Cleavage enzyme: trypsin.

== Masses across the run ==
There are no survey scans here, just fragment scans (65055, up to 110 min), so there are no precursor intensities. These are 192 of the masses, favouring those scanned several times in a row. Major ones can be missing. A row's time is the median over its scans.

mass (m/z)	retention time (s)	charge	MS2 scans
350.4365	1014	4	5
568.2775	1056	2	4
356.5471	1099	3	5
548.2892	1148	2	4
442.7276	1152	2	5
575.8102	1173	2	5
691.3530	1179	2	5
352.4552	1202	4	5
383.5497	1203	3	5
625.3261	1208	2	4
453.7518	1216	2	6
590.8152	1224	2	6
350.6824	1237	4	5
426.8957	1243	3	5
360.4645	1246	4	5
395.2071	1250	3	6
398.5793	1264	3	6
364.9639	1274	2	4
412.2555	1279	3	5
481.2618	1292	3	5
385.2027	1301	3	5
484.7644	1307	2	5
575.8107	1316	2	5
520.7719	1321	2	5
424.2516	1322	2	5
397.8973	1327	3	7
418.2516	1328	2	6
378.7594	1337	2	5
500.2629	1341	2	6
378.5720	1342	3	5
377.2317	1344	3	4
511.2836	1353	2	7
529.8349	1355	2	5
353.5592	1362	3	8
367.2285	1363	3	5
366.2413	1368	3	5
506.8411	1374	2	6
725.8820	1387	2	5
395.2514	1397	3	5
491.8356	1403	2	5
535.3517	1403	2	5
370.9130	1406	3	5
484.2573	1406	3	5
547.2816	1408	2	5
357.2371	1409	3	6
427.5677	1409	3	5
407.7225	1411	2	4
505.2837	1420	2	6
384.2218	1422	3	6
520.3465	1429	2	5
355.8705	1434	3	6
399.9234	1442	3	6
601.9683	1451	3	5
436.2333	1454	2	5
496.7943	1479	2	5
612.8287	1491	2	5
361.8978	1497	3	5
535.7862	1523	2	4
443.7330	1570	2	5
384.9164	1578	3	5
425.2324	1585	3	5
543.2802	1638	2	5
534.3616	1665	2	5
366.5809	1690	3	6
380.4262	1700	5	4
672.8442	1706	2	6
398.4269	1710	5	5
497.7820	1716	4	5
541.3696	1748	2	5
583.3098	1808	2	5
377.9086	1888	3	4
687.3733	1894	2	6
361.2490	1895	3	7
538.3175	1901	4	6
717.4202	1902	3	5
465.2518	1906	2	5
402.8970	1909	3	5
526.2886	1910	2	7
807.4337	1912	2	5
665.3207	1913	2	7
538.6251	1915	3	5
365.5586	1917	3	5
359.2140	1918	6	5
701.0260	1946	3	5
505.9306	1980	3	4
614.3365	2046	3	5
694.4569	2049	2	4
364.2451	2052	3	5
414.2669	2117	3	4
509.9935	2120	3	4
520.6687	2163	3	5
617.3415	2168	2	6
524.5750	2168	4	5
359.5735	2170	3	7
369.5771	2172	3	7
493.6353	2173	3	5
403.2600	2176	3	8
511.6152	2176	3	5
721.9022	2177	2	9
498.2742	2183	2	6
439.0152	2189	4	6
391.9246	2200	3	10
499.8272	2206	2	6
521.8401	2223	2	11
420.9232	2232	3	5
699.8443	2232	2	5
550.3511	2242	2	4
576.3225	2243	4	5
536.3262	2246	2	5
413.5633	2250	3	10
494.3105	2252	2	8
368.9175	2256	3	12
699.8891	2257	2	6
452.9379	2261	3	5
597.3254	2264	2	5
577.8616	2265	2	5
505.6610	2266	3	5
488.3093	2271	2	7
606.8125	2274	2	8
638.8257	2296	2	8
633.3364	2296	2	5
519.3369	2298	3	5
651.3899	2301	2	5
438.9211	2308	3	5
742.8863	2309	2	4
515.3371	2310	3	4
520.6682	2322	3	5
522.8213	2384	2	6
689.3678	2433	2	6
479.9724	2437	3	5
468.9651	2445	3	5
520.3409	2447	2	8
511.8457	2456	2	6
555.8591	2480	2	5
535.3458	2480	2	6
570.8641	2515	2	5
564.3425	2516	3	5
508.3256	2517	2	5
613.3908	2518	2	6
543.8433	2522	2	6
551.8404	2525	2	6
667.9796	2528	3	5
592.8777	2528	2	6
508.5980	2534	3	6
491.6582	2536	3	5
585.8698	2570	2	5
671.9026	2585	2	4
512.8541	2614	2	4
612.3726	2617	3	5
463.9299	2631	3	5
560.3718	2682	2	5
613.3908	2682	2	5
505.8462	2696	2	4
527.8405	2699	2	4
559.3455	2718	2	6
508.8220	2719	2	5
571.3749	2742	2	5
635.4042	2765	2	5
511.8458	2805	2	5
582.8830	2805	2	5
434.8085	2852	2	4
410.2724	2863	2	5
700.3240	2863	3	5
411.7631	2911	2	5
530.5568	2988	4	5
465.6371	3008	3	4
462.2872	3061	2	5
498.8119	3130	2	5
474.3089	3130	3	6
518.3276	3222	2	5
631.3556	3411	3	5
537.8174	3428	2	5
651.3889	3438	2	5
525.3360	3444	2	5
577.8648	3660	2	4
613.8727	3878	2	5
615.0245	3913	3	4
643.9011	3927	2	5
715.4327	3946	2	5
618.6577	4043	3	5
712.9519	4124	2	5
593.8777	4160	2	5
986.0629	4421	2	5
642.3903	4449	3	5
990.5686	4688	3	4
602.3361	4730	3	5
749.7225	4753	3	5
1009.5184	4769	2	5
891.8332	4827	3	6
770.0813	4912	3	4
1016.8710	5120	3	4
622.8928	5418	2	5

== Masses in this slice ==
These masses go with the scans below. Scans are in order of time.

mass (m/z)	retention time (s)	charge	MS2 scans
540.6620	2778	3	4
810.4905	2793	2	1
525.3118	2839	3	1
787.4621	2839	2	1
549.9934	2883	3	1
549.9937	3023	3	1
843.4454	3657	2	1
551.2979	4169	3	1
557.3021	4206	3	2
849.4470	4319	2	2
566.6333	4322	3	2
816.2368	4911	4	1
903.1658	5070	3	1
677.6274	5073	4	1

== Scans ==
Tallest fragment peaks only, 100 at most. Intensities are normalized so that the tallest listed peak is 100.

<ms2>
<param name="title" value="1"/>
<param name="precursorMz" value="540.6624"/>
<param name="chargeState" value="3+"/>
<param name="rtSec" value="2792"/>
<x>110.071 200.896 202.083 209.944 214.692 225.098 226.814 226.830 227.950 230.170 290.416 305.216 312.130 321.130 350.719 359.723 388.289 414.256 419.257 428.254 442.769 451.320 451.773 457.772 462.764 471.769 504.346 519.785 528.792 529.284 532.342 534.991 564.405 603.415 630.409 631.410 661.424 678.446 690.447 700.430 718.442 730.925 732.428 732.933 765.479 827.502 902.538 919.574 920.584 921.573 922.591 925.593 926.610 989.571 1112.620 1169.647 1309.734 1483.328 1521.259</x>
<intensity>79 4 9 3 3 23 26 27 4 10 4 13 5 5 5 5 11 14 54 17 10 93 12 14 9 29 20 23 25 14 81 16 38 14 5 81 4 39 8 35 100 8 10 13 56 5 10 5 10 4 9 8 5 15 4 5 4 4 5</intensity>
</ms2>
Candidate peptides:
- (tmtpro)-NLVSHSNIK(tmtpro) 99%
Marked peaks: 451.32 = y1; 564.41 = y2; 678.45 = y3; 765.48 = y4; 902.54 = y5; 451.77 = y5++; 989.57 = y6; 419.26 = b1; 532.34 = b2; 631.41 = b3; 718.44 = b4; 428.25 = b5++; 471.77 = b6++; 528.79 = b7++; 661.42 = y3-NH3; 442.77 = y5-H2O++; 700.43 = b4-H2O; 462.76 = b6-H2O++; 519.79 = b7-H2O++; 504.35 = a2; 603.42 = a3; 690.45 = a4; 534.99 = p-NH3+++; 202.08 = int SN; 225.10 = int SH; 312.13 = int SHS; 110.07 = imm. H; 305.22 = intact tag

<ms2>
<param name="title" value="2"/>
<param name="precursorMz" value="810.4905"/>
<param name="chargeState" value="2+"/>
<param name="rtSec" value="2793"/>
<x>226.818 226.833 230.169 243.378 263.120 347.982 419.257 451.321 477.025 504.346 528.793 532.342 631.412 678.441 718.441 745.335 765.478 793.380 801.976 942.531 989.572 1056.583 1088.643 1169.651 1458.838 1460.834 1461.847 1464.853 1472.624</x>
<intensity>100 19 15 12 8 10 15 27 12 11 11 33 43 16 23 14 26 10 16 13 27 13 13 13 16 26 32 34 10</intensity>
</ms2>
The same neutral mass as scan 1, in a different charge state and at about the same time. The peaks in common include that scan's b2, b3, b4, b7++, y1, y3, y4 and y6.
Candidate peptides:
- (tmtpro)-NLVSHSNIK(tmtpro) 99%
Marked peaks: 451.32 = y1; 678.44 = y3; 765.48 = y4; 989.57 = y6; 1088.64 = y7; 419.26 = b1; 532.34 = b2; 631.41 = b3; 718.44 = b4; 942.53 = b6; 1056.58 = b7; 528.79 = b7++; 1169.65 = b8; 504.35 = a2; 801.98 = p-NH3++

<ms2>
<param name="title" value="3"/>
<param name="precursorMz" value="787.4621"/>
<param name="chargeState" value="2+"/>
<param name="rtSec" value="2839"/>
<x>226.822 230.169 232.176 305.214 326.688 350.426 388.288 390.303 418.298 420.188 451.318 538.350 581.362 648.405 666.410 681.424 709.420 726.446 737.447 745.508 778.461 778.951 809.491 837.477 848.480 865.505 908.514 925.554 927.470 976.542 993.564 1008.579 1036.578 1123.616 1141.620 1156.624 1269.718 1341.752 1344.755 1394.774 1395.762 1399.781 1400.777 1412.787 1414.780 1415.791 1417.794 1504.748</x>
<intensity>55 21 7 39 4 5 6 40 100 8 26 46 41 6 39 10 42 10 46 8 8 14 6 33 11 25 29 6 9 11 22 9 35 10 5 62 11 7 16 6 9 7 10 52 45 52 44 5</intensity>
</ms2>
Candidate peptides:
- (tmtpro)-IYQQAQSK(tmtpro) 99%
Marked peaks: 451.32 = y1; 538.35 = y2; 666.41 = y3; 737.45 = y4; 865.51 = y5; 993.56 = y6; 1156.62 = y7; 418.30 = b1; 581.36 = b2; 709.42 = b3; 837.48 = b4; 908.51 = b5; 1036.58 = b6; 648.41 = y3-H2O; 848.48 = y5-NH3; 976.54 = y6-NH3; 390.30 = a1; 681.42 = a3; 1008.58 = a6; 778.46 = p-H2O++; 778.95 = p-NH3++; 420.19 = int YQQ; 305.21 = intact tag

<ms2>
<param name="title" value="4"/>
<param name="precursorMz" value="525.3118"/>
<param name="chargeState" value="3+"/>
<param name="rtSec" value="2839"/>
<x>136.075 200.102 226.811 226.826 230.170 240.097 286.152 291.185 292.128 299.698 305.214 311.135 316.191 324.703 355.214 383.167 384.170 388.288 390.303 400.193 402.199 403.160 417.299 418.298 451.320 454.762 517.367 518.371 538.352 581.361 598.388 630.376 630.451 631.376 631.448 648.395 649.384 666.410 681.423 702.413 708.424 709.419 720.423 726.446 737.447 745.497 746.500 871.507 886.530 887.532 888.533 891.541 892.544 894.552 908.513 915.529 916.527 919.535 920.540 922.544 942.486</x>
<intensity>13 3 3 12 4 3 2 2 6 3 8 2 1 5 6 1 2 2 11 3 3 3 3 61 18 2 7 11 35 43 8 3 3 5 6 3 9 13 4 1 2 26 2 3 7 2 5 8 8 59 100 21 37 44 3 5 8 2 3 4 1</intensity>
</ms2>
The same neutral mass as scan 3, in a different charge state and at about the same time. Recurring here: that scan's b1, b2, b3, b5, y1, y2, y3 and y4.
Candidate peptides:
- (tmtpro)-IYQQAQSK(tmtpro) 99%
Marked peaks: 451.32 = y1; 538.35 = y2; 666.41 = y3; 737.45 = y4; 418.30 = b1; 581.36 = b2; 709.42 = b3; 908.51 = b5; 648.40 = y3-H2O; 649.38 = y3-NH3; 324.70 = y3-H2O++; 720.42 = y4-NH3; 390.30 = a1; 681.42 = a3; 136.08 = imm. Y; 305.21 = intact tag

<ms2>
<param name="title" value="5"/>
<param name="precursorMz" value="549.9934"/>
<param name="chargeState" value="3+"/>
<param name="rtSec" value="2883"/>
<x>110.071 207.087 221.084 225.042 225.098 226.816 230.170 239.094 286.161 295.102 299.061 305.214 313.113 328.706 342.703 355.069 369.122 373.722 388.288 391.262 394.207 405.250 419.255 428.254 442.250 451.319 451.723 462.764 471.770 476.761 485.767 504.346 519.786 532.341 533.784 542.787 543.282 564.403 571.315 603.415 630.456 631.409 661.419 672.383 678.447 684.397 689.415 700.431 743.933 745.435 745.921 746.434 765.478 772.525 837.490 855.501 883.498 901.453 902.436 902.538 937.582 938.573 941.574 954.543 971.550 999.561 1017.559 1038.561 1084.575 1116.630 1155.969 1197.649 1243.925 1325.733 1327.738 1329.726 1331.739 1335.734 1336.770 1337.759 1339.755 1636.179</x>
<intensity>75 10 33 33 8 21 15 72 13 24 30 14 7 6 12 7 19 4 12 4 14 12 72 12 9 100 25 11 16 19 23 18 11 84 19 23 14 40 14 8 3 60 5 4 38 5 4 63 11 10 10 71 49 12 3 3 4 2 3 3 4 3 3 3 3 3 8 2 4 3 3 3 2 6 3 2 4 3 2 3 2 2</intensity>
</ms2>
Against scan 2, this peptide measures about 27.99 Da heavier. The peaks in common include scan 2's b1, b2, b3, y1, y3 and y4. Shifted by that mass, divided by the ion's charge: scan 2's b4 to 746.43, b7 to 1084.58, b7++ to 542.79, b8 to 1197.65, y6 to 1017.56.
Candidate peptides:
- (tmtpro)-NLVS(fo)HSNIK(tmtpro) 90%
Marked peaks: 451.32 = y1; 564.40 = y2; 678.45 = y3; 765.48 = y4; 902.54 = y5; 1017.56 = y6; 1116.63 = y7; 419.26 = b1; 532.34 = b2; 631.41 = b3; 746.43 = b4; 883.50 = b5; 442.25 = b5++; 485.77 = b6++; 1084.58 = b7; 542.79 = b7++; 1197.65 = b8; 661.42 = y3-NH3; 999.56 = y6-H2O; 476.76 = b6-H2O++; 533.78 = b7-H2O++; 391.26 = a1; 504.35 = a2; 603.42 = a3; 855.50 = a5; 207.09 = int HS-H2O; 225.10 = int HS; 110.07 = imm. H; 305.21 = intact tag

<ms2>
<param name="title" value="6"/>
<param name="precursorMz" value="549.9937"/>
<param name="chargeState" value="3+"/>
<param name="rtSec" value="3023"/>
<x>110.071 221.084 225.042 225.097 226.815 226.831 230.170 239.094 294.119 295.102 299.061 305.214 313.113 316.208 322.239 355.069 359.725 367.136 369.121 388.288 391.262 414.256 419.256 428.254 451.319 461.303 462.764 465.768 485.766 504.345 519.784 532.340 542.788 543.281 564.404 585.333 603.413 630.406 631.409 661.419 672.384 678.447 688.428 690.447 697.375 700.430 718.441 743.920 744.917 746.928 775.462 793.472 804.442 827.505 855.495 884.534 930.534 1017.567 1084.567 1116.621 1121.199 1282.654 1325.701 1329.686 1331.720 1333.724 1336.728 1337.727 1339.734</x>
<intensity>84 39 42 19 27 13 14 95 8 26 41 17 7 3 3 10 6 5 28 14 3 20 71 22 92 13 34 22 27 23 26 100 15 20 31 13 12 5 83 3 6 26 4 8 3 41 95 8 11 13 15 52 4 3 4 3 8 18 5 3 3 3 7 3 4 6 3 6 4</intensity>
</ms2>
Same precursor as scan 5, but 2 min later. A modification may sit on another residue here, which would move the fragments between the two sites. The peaks in common include scan 5's b6++, b7, b7++, y1, y2, y3, y6 and y7.
Candidate peptides:
- (tmtpro)-NLVSHS(fo)NIK(tmtpro) 90%
Marked peaks: 451.32 = y1; 564.40 = y2; 678.45 = y3; 793.47 = y4; 930.53 = y5; 465.77 = y5++; 1017.57 = y6; 1116.62 = y7; 419.26 = b1; 532.34 = b2; 631.41 = b3; 718.44 = b4; 855.50 = b5; 428.25 = b5++; 485.77 = b6++; 1084.57 = b7; 542.79 = b7++; 661.42 = y3-NH3; 775.46 = y4-H2O; 700.43 = b4-H2O; 391.26 = a1; 504.35 = a2; 603.41 = a3; 690.45 = a4; 827.51 = a5; 225.10 = int SH; 367.14 = int HS(fo)N; 110.07 = imm. H; 305.21 = intact tag

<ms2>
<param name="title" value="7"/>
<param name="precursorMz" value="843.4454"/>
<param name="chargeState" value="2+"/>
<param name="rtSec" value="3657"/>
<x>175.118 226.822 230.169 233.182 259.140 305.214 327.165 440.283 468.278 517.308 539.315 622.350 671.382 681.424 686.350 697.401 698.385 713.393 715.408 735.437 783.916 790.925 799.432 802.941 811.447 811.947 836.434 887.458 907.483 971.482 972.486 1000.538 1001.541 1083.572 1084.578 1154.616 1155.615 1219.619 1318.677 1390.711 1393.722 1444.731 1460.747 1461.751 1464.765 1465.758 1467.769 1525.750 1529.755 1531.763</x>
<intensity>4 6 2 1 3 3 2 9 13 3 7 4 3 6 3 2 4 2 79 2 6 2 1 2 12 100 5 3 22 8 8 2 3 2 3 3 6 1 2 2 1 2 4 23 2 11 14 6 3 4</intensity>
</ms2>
Candidate peptides:
- (tmtpro)-YAM(ox)IGDPTGALTR 99%
Marked peaks: 175.12 = y1; 517.31 = y5; 715.41 = y7; 887.46 = y9; 1000.54 = y10; 468.28 = b1; 539.32 = b2; 686.35 = b3; 799.43 = b4; 971.48 = b6; 259.14 = y2-NH3; 697.40 = y7-H2O; 698.39 = y7-NH3; 1083.57 = y11-CH4SO; 1154.62 = y12-CH4SO; 622.35 = b3-CH4SO; 735.44 = b4-CH4SO; 907.48 = b6-CH4SO; 440.28 = a1; 811.45 = p-CH4SO++; 327.17 = int PTGA; 305.21 = intact tag; 972.49 = b6 M+1; 1001.54 = y10 M+1

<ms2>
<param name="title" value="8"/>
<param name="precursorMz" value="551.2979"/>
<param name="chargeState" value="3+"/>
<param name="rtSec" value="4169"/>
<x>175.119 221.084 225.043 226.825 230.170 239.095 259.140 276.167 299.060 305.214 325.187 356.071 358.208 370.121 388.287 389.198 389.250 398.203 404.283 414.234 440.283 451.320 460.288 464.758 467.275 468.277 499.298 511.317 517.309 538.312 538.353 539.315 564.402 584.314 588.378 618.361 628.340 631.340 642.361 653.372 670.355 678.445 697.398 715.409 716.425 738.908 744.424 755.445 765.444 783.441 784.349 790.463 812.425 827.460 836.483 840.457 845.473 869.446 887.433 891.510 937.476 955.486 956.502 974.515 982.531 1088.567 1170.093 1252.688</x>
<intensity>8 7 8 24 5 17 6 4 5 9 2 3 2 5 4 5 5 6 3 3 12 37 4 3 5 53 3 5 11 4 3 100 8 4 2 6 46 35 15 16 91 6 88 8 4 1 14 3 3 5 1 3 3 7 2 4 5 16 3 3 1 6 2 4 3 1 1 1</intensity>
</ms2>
Compared with scan 7, this peptide measures about 34.00 Da lighter. The peaks in common include scan 7's b1, b2, y1, y5 and y7. Shifted by that mass: that scan's b6 to 937.48.
Candidate peptides:
- (tmtpro)-YAMIGD(-h2o)PTGALTR 75%
- (tmtpro)-YAMIGDPT(-h2o)GALTR 10%
The fragments leave the site open.
Marked peaks (best match): 175.12 = y1; 276.17 = y2; 389.25 = y3; 460.29 = y4; 517.31 = y5; 618.36 = y6; 715.41 = y7; 358.21 = y7++; 812.43 = y8; 869.45 = y9; 982.53 = y10; 468.28 = b1; 539.32 = b2; 670.36 = b3; 783.44 = b4; 840.46 = b5; 937.48 = b6; 259.14 = y2-NH3; 499.30 = y5-H2O; 697.40 = y7-H2O; 398.20 = y8-NH3++; 440.28 = a1; 511.32 = a2; 642.36 = a3; 755.45 = a4; 305.21 = intact tag

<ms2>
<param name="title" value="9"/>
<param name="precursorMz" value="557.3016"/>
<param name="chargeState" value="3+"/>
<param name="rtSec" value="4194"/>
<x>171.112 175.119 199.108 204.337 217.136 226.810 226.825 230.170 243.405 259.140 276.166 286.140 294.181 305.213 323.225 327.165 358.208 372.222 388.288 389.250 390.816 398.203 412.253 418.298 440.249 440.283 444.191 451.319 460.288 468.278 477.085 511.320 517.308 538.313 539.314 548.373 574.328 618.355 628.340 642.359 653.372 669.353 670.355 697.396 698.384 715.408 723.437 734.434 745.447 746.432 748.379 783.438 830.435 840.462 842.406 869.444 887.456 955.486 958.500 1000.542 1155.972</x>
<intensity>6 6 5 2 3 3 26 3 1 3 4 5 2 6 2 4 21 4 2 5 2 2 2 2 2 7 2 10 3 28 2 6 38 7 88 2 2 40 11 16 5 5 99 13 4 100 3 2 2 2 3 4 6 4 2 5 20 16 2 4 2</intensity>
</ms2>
Compared with scan 7, this peptide measures about 15.99 Da lighter. Shared peaks include that scan's b1, b2, y1, y5, y7, y9 and y10. Shifted by that mass: scan 7's b3 to 670.36, b4 to 783.44, b6 to 955.49.
Candidate peptides:
- (tmtpro)-YAMIGDPTGALTR 99%
Marked peaks: 175.12 = y1; 276.17 = y2; 389.25 = y3; 460.29 = y4; 517.31 = y5; 618.36 = y6; 715.41 = y7; 358.21 = y7++; 830.44 = y8; 887.46 = y9; 1000.54 = y10; 468.28 = b1; 539.31 = b2; 670.36 = b3; 783.44 = b4; 840.46 = b5; 955.49 = b6; 259.14 = y2-NH3; 372.22 = y3-NH3; 697.40 = y7-H2O; 698.38 = y7-NH3; 869.44 = y9-H2O; 440.28 = a1; 511.32 = a2; 642.36 = a3; 171.11 = int IG; 199.11 = int PT; 286.14 = int IGD; 327.17 = int PTGA; 440.25 = int PTGAL; 305.21 = intact tag

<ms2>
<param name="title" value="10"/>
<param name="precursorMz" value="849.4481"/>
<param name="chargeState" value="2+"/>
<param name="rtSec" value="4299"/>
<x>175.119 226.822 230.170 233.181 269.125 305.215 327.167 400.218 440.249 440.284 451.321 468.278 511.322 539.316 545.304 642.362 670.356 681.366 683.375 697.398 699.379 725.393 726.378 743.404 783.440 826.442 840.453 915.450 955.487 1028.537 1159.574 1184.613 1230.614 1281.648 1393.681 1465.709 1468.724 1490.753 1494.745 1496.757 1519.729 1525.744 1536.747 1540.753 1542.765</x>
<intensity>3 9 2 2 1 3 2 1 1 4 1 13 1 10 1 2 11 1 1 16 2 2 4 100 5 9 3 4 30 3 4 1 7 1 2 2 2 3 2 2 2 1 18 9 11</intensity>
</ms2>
Compared with scan 9, this peptide measures about 28.00 Da heavier. Recurring here: scan 9's b1, b2, b3, b4, b5, b6 and y1. Shifted by that mass: that scan's y5 to 545.30, y7 to 743.40, y9 to 915.45, y10 to 1028.54.
Candidate peptides:
- (tmtpro)-YAMIGDPTGALT(fo)R 90%
Marked peaks: 175.12 = y1; 545.30 = y5; 743.40 = y7; 915.45 = y9; 1028.54 = y10; 1159.57 = y11; 1230.61 = y12; 468.28 = b1; 539.32 = b2; 670.36 = b3; 783.44 = b4; 840.45 = b5; 955.49 = b6; 1281.65 = b10; 400.22 = y3-NH3; 725.39 = y7-H2O; 726.38 = y7-NH3; 440.28 = a1; 511.32 = a2; 642.36 = a3; 327.17 = int PTGA; 440.25 = int PTGAL; 305.22 = intact tag

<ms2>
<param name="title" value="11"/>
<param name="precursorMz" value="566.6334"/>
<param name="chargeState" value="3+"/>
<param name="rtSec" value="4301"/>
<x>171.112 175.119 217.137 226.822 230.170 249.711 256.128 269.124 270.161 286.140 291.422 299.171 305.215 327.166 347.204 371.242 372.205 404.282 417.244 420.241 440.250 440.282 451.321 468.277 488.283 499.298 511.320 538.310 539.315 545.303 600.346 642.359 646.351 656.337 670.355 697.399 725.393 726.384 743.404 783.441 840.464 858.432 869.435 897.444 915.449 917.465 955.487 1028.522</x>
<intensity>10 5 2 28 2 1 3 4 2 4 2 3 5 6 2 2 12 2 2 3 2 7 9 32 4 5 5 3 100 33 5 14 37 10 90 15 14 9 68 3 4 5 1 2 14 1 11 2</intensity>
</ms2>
The same neutral mass as scan 10, at another charge and at about the same time. The peaks in common include that scan's b3, b4, b5, b6, y1, y5, y7 and y9.
Candidate peptides:
- (tmtpro)-YAMIGDPTGALT(fo)R 85%
Marked peaks: 175.12 = y1; 417.24 = y3; 488.28 = y4; 545.30 = y5; 646.35 = y6; 743.40 = y7; 372.21 = y7++; 858.43 = y8; 915.45 = y9; 468.28 = b1; 539.32 = b2; 670.36 = b3; 783.44 = b4; 840.46 = b5; 955.49 = b6; 725.39 = y7-H2O; 726.38 = y7-NH3; 897.44 = y9-H2O; 440.28 = a1; 511.32 = a2; 642.36 = a3; 171.11 = int IG; 256.13 = int PTG; 286.14 = int IGD; 327.17 = int PTGA; 440.25 = int PTGAL; 305.22 = intact tag

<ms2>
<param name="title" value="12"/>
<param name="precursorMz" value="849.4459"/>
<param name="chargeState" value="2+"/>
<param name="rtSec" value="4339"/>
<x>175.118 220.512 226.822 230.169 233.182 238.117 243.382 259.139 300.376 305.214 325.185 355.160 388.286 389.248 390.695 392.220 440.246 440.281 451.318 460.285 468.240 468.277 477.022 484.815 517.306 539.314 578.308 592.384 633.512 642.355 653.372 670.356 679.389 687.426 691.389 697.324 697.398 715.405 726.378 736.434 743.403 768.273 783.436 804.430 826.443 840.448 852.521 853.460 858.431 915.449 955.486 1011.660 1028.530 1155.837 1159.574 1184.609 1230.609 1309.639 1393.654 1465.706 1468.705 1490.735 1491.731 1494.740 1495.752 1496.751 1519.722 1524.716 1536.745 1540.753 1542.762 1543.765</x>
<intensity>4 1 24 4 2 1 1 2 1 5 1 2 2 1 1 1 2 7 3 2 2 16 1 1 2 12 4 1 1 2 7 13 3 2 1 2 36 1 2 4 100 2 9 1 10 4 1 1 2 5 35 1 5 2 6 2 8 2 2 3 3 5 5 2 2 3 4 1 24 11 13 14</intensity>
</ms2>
The same neutral mass as scan 11, at another charge. A modification may sit on another residue here, which would move the fragments between the two sites. Recurring here: that scan's b3, b4, b5, b6, y1, y7, y8 and y9.
Candidate peptides:
- (tmtpro)-YAMIGDPT(fo)GALTR 90%
Marked peaks: 175.12 = y1; 389.25 = y3; 460.29 = y4; 517.31 = y5; 743.40 = y7; 858.43 = y8; 915.45 = y9; 1028.53 = y10; 1159.57 = y11; 1230.61 = y12; 468.28 = b1; 539.31 = b2; 670.36 = b3; 783.44 = b4; 840.45 = b5; 955.49 = b6; 1309.64 = b10; 259.14 = y2-NH3; 726.38 = y7-NH3; 440.28 = a1; 642.36 = a3; 355.16 = int PT(fo)GA; 468.24 = int PT(fo)GAL; 305.21 = intact tag

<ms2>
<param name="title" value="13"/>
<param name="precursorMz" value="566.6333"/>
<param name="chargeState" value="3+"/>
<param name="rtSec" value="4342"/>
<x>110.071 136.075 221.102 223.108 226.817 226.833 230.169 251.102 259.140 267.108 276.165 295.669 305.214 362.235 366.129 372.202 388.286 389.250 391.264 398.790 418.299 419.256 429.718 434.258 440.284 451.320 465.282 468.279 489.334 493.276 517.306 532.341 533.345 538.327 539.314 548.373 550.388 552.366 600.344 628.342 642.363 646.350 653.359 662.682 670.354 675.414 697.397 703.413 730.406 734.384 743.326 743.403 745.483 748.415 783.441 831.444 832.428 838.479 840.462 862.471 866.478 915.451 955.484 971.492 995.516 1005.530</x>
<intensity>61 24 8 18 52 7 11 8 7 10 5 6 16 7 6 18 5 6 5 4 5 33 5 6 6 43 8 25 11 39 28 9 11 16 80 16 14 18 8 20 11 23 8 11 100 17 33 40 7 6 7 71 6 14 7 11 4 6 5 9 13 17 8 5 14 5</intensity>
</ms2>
The same precursor as scan 11. A modification may sit on another residue here, which would move the fragments between the two sites. Shared peaks include that scan's b3, b4, b5, b6, y6, y7, y7++ and y9.
Candidate peptides:
- (tmtpro)-YAMIGDPT(fo)GALTR 90%
Marked peaks: 276.17 = y2; 389.25 = y3; 517.31 = y5; 646.35 = y6; 743.40 = y7; 372.20 = y7++; 429.72 = y8++; 915.45 = y9; 468.28 = b1; 539.31 = b2; 670.35 = b3; 783.44 = b4; 840.46 = b5; 955.48 = b6; 259.14 = y2-NH3; 628.34 = y6-H2O; 440.28 = a1; 642.36 = a3; 136.08 = imm. Y; 305.21 = intact tag

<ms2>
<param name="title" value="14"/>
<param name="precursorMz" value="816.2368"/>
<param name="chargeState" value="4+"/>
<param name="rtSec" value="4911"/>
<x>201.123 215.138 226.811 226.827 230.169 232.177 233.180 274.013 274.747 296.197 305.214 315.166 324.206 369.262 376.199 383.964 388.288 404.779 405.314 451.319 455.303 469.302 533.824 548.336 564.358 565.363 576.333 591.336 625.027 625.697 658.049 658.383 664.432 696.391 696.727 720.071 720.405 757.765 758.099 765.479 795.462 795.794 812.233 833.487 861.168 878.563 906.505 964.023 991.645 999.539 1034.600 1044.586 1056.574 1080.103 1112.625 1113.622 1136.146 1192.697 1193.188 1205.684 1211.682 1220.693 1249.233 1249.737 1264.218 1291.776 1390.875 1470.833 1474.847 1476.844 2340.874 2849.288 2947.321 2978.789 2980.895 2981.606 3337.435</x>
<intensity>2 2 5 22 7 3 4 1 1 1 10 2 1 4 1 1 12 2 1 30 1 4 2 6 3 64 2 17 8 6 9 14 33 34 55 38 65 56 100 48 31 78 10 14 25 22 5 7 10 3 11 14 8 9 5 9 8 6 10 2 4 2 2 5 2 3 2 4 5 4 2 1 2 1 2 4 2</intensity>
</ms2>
Candidate peptides:
- (tmtpro)-K(tmtpro)AEEDQMK(tmtpro)VDALLLTVNK(tmtpro) 99%
Marked peaks: 451.32 = y1; 565.36 = y2; 664.43 = y3; 765.48 = y4; 878.56 = y5; 991.65 = y6; 369.26 = b1++; 404.78 = b2++; 469.30 = b3++; 533.82 = b4++; 591.34 = b5++; 625.03 = b8+++; 658.05 = b9+++; 696.39 = b10+++; 720.07 = b11+++; 1136.15 = b12++; 757.77 = b12+++; 1192.70 = b13++; 795.46 = b13+++; 1249.23 = b14++; 548.34 = y2-NH3; 324.21 = y3-NH3++; 201.12 = int TV; 215.14 = int LT; 315.17 = int TVN; 305.21 = intact tag; 658.38 = b9+++ M+1; 696.73 = b10+++ M+1; 720.41 = b11+++ M+1; 758.10 = b12+++ M+1; 795.79 = b13+++ M+1; 1249.74 = b14++ M+1

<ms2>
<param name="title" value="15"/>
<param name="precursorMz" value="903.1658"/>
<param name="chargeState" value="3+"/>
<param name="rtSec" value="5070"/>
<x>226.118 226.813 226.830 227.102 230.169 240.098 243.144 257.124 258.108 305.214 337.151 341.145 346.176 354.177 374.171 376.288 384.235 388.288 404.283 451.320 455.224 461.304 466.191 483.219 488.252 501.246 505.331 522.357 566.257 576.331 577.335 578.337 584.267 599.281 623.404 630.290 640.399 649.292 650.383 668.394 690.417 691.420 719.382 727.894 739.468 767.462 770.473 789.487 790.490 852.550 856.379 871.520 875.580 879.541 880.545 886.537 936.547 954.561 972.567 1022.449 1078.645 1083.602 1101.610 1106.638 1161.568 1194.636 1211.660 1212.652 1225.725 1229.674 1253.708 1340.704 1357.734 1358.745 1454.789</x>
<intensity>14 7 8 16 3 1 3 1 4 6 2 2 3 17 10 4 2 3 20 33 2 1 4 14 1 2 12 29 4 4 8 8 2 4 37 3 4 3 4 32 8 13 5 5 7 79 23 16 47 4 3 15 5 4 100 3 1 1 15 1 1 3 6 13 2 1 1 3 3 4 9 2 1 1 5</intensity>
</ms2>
Candidate peptides:
- (tmtpro)-VTYVIPEFPQQETTFTAK(tmtpro) 99%
Marked peaks: 451.32 = y1; 522.36 = y2; 623.40 = y3; 770.47 = y4; 871.52 = y5; 972.57 = y6; 1101.61 = y7; 1229.67 = y8; 1357.73 = y9; 1454.79 = y10; 727.89 = y10++; 404.28 = b1; 505.33 = b2; 668.39 = b3; 767.46 = b4; 880.55 = b5; 1106.64 = b7; 1253.71 = b8; 954.56 = y6-H2O; 1083.60 = y7-H2O; 1211.66 = y8-H2O; 1212.65 = y8-NH3; 1340.70 = y9-NH3; 719.38 = y10-NH3++; 650.38 = b3-H2O; 376.29 = a1; 640.40 = a3; 739.47 = a4; 852.55 = a5; 1078.65 = a7; 226.12 = int PQ; 227.10 = int PE; 240.10 = int QE-H2O; 257.12 = int QQ; 258.11 = int QE; 354.18 = int PQQ; 374.17 = int PEF; 483.22 = int PQQE; 501.25 = int FPQQ; 584.27 = int PQQET; 599.28 = int PEFPQ; 305.21 = intact tag; 1358.75 = y9 M+1

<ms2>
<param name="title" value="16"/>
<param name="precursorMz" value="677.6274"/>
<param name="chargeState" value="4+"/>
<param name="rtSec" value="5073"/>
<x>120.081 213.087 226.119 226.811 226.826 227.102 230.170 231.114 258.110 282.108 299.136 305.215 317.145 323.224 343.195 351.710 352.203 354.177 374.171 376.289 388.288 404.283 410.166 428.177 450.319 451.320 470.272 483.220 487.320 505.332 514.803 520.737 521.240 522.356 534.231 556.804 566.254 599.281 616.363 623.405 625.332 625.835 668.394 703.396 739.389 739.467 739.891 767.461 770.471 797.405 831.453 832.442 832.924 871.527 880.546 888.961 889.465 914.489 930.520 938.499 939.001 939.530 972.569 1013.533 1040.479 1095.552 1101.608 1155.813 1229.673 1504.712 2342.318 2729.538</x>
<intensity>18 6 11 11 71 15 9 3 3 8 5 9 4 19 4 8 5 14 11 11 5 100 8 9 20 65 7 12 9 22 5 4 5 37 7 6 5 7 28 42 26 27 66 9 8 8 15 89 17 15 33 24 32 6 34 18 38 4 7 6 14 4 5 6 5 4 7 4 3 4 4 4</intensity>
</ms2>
Same neutral mass as scan 15, at another charge and at about the same time. The peaks in common include scan 15's y1, y2, y3, y4, y5, y6, y7 and y8.
Candidate peptides:
- (tmtpro)-VTYVIPEFPQQETTFTAK(tmtpro) 99%
Marked peaks: 451.32 = y1; 522.36 = y2; 623.41 = y3; 770.47 = y4; 871.53 = y5; 972.57 = y6; 1101.61 = y7; 1229.67 = y8; 404.28 = b1; 505.33 = b2; 668.39 = b3; 767.46 = b4; 880.55 = b5; 487.32 = b2-H2O; 376.29 = a1; 739.47 = a4; 226.12 = int PQ; 227.10 = int PE; 258.11 = int QE; 354.18 = int PQQ; 374.17 = int PEF; 483.22 = int PQQE; 599.28 = int PEFPQ; 120.08 = imm. F; 305.22 = intact tag

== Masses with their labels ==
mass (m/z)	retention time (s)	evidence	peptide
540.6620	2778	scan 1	(tmtpro)-NLVSHSNIK(tmtpro)
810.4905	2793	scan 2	(tmtpro)-NLVSHSNIK(tmtpro)
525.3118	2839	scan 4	(tmtpro)-IYQQAQSK(tmtpro)
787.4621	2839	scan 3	(tmtpro)-IYQQAQSK(tmtpro)
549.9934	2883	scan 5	(tmtpro)-NLVS(fo)HSNIK(tmtpro)
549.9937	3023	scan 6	(tmtpro)-NLVSHS(fo)NIK(tmtpro)
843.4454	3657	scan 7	(tmtpro)-YAM(ox)IGDPTGALTR
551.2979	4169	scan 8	(tmtpro)-YAMIGD(-h2o)PTGALTR (site uncertain)
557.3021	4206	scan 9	(tmtpro)-YAMIGDPTGALTR
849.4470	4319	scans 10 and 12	(tmtpro)-YAMIGDPT(fo)GALTR
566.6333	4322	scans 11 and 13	(tmtpro)-YAMIGDPT(fo)GALTR
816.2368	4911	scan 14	(tmtpro)-K(tmtpro)AEEDQMK(tmtpro)VDALLLTVNK(tmtpro)
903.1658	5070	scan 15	(tmtpro)-VTYVIPEFPQQETTFTAK(tmtpro)
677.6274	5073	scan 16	(tmtpro)-VTYVIPEFPQQETTFTAK(tmtpro)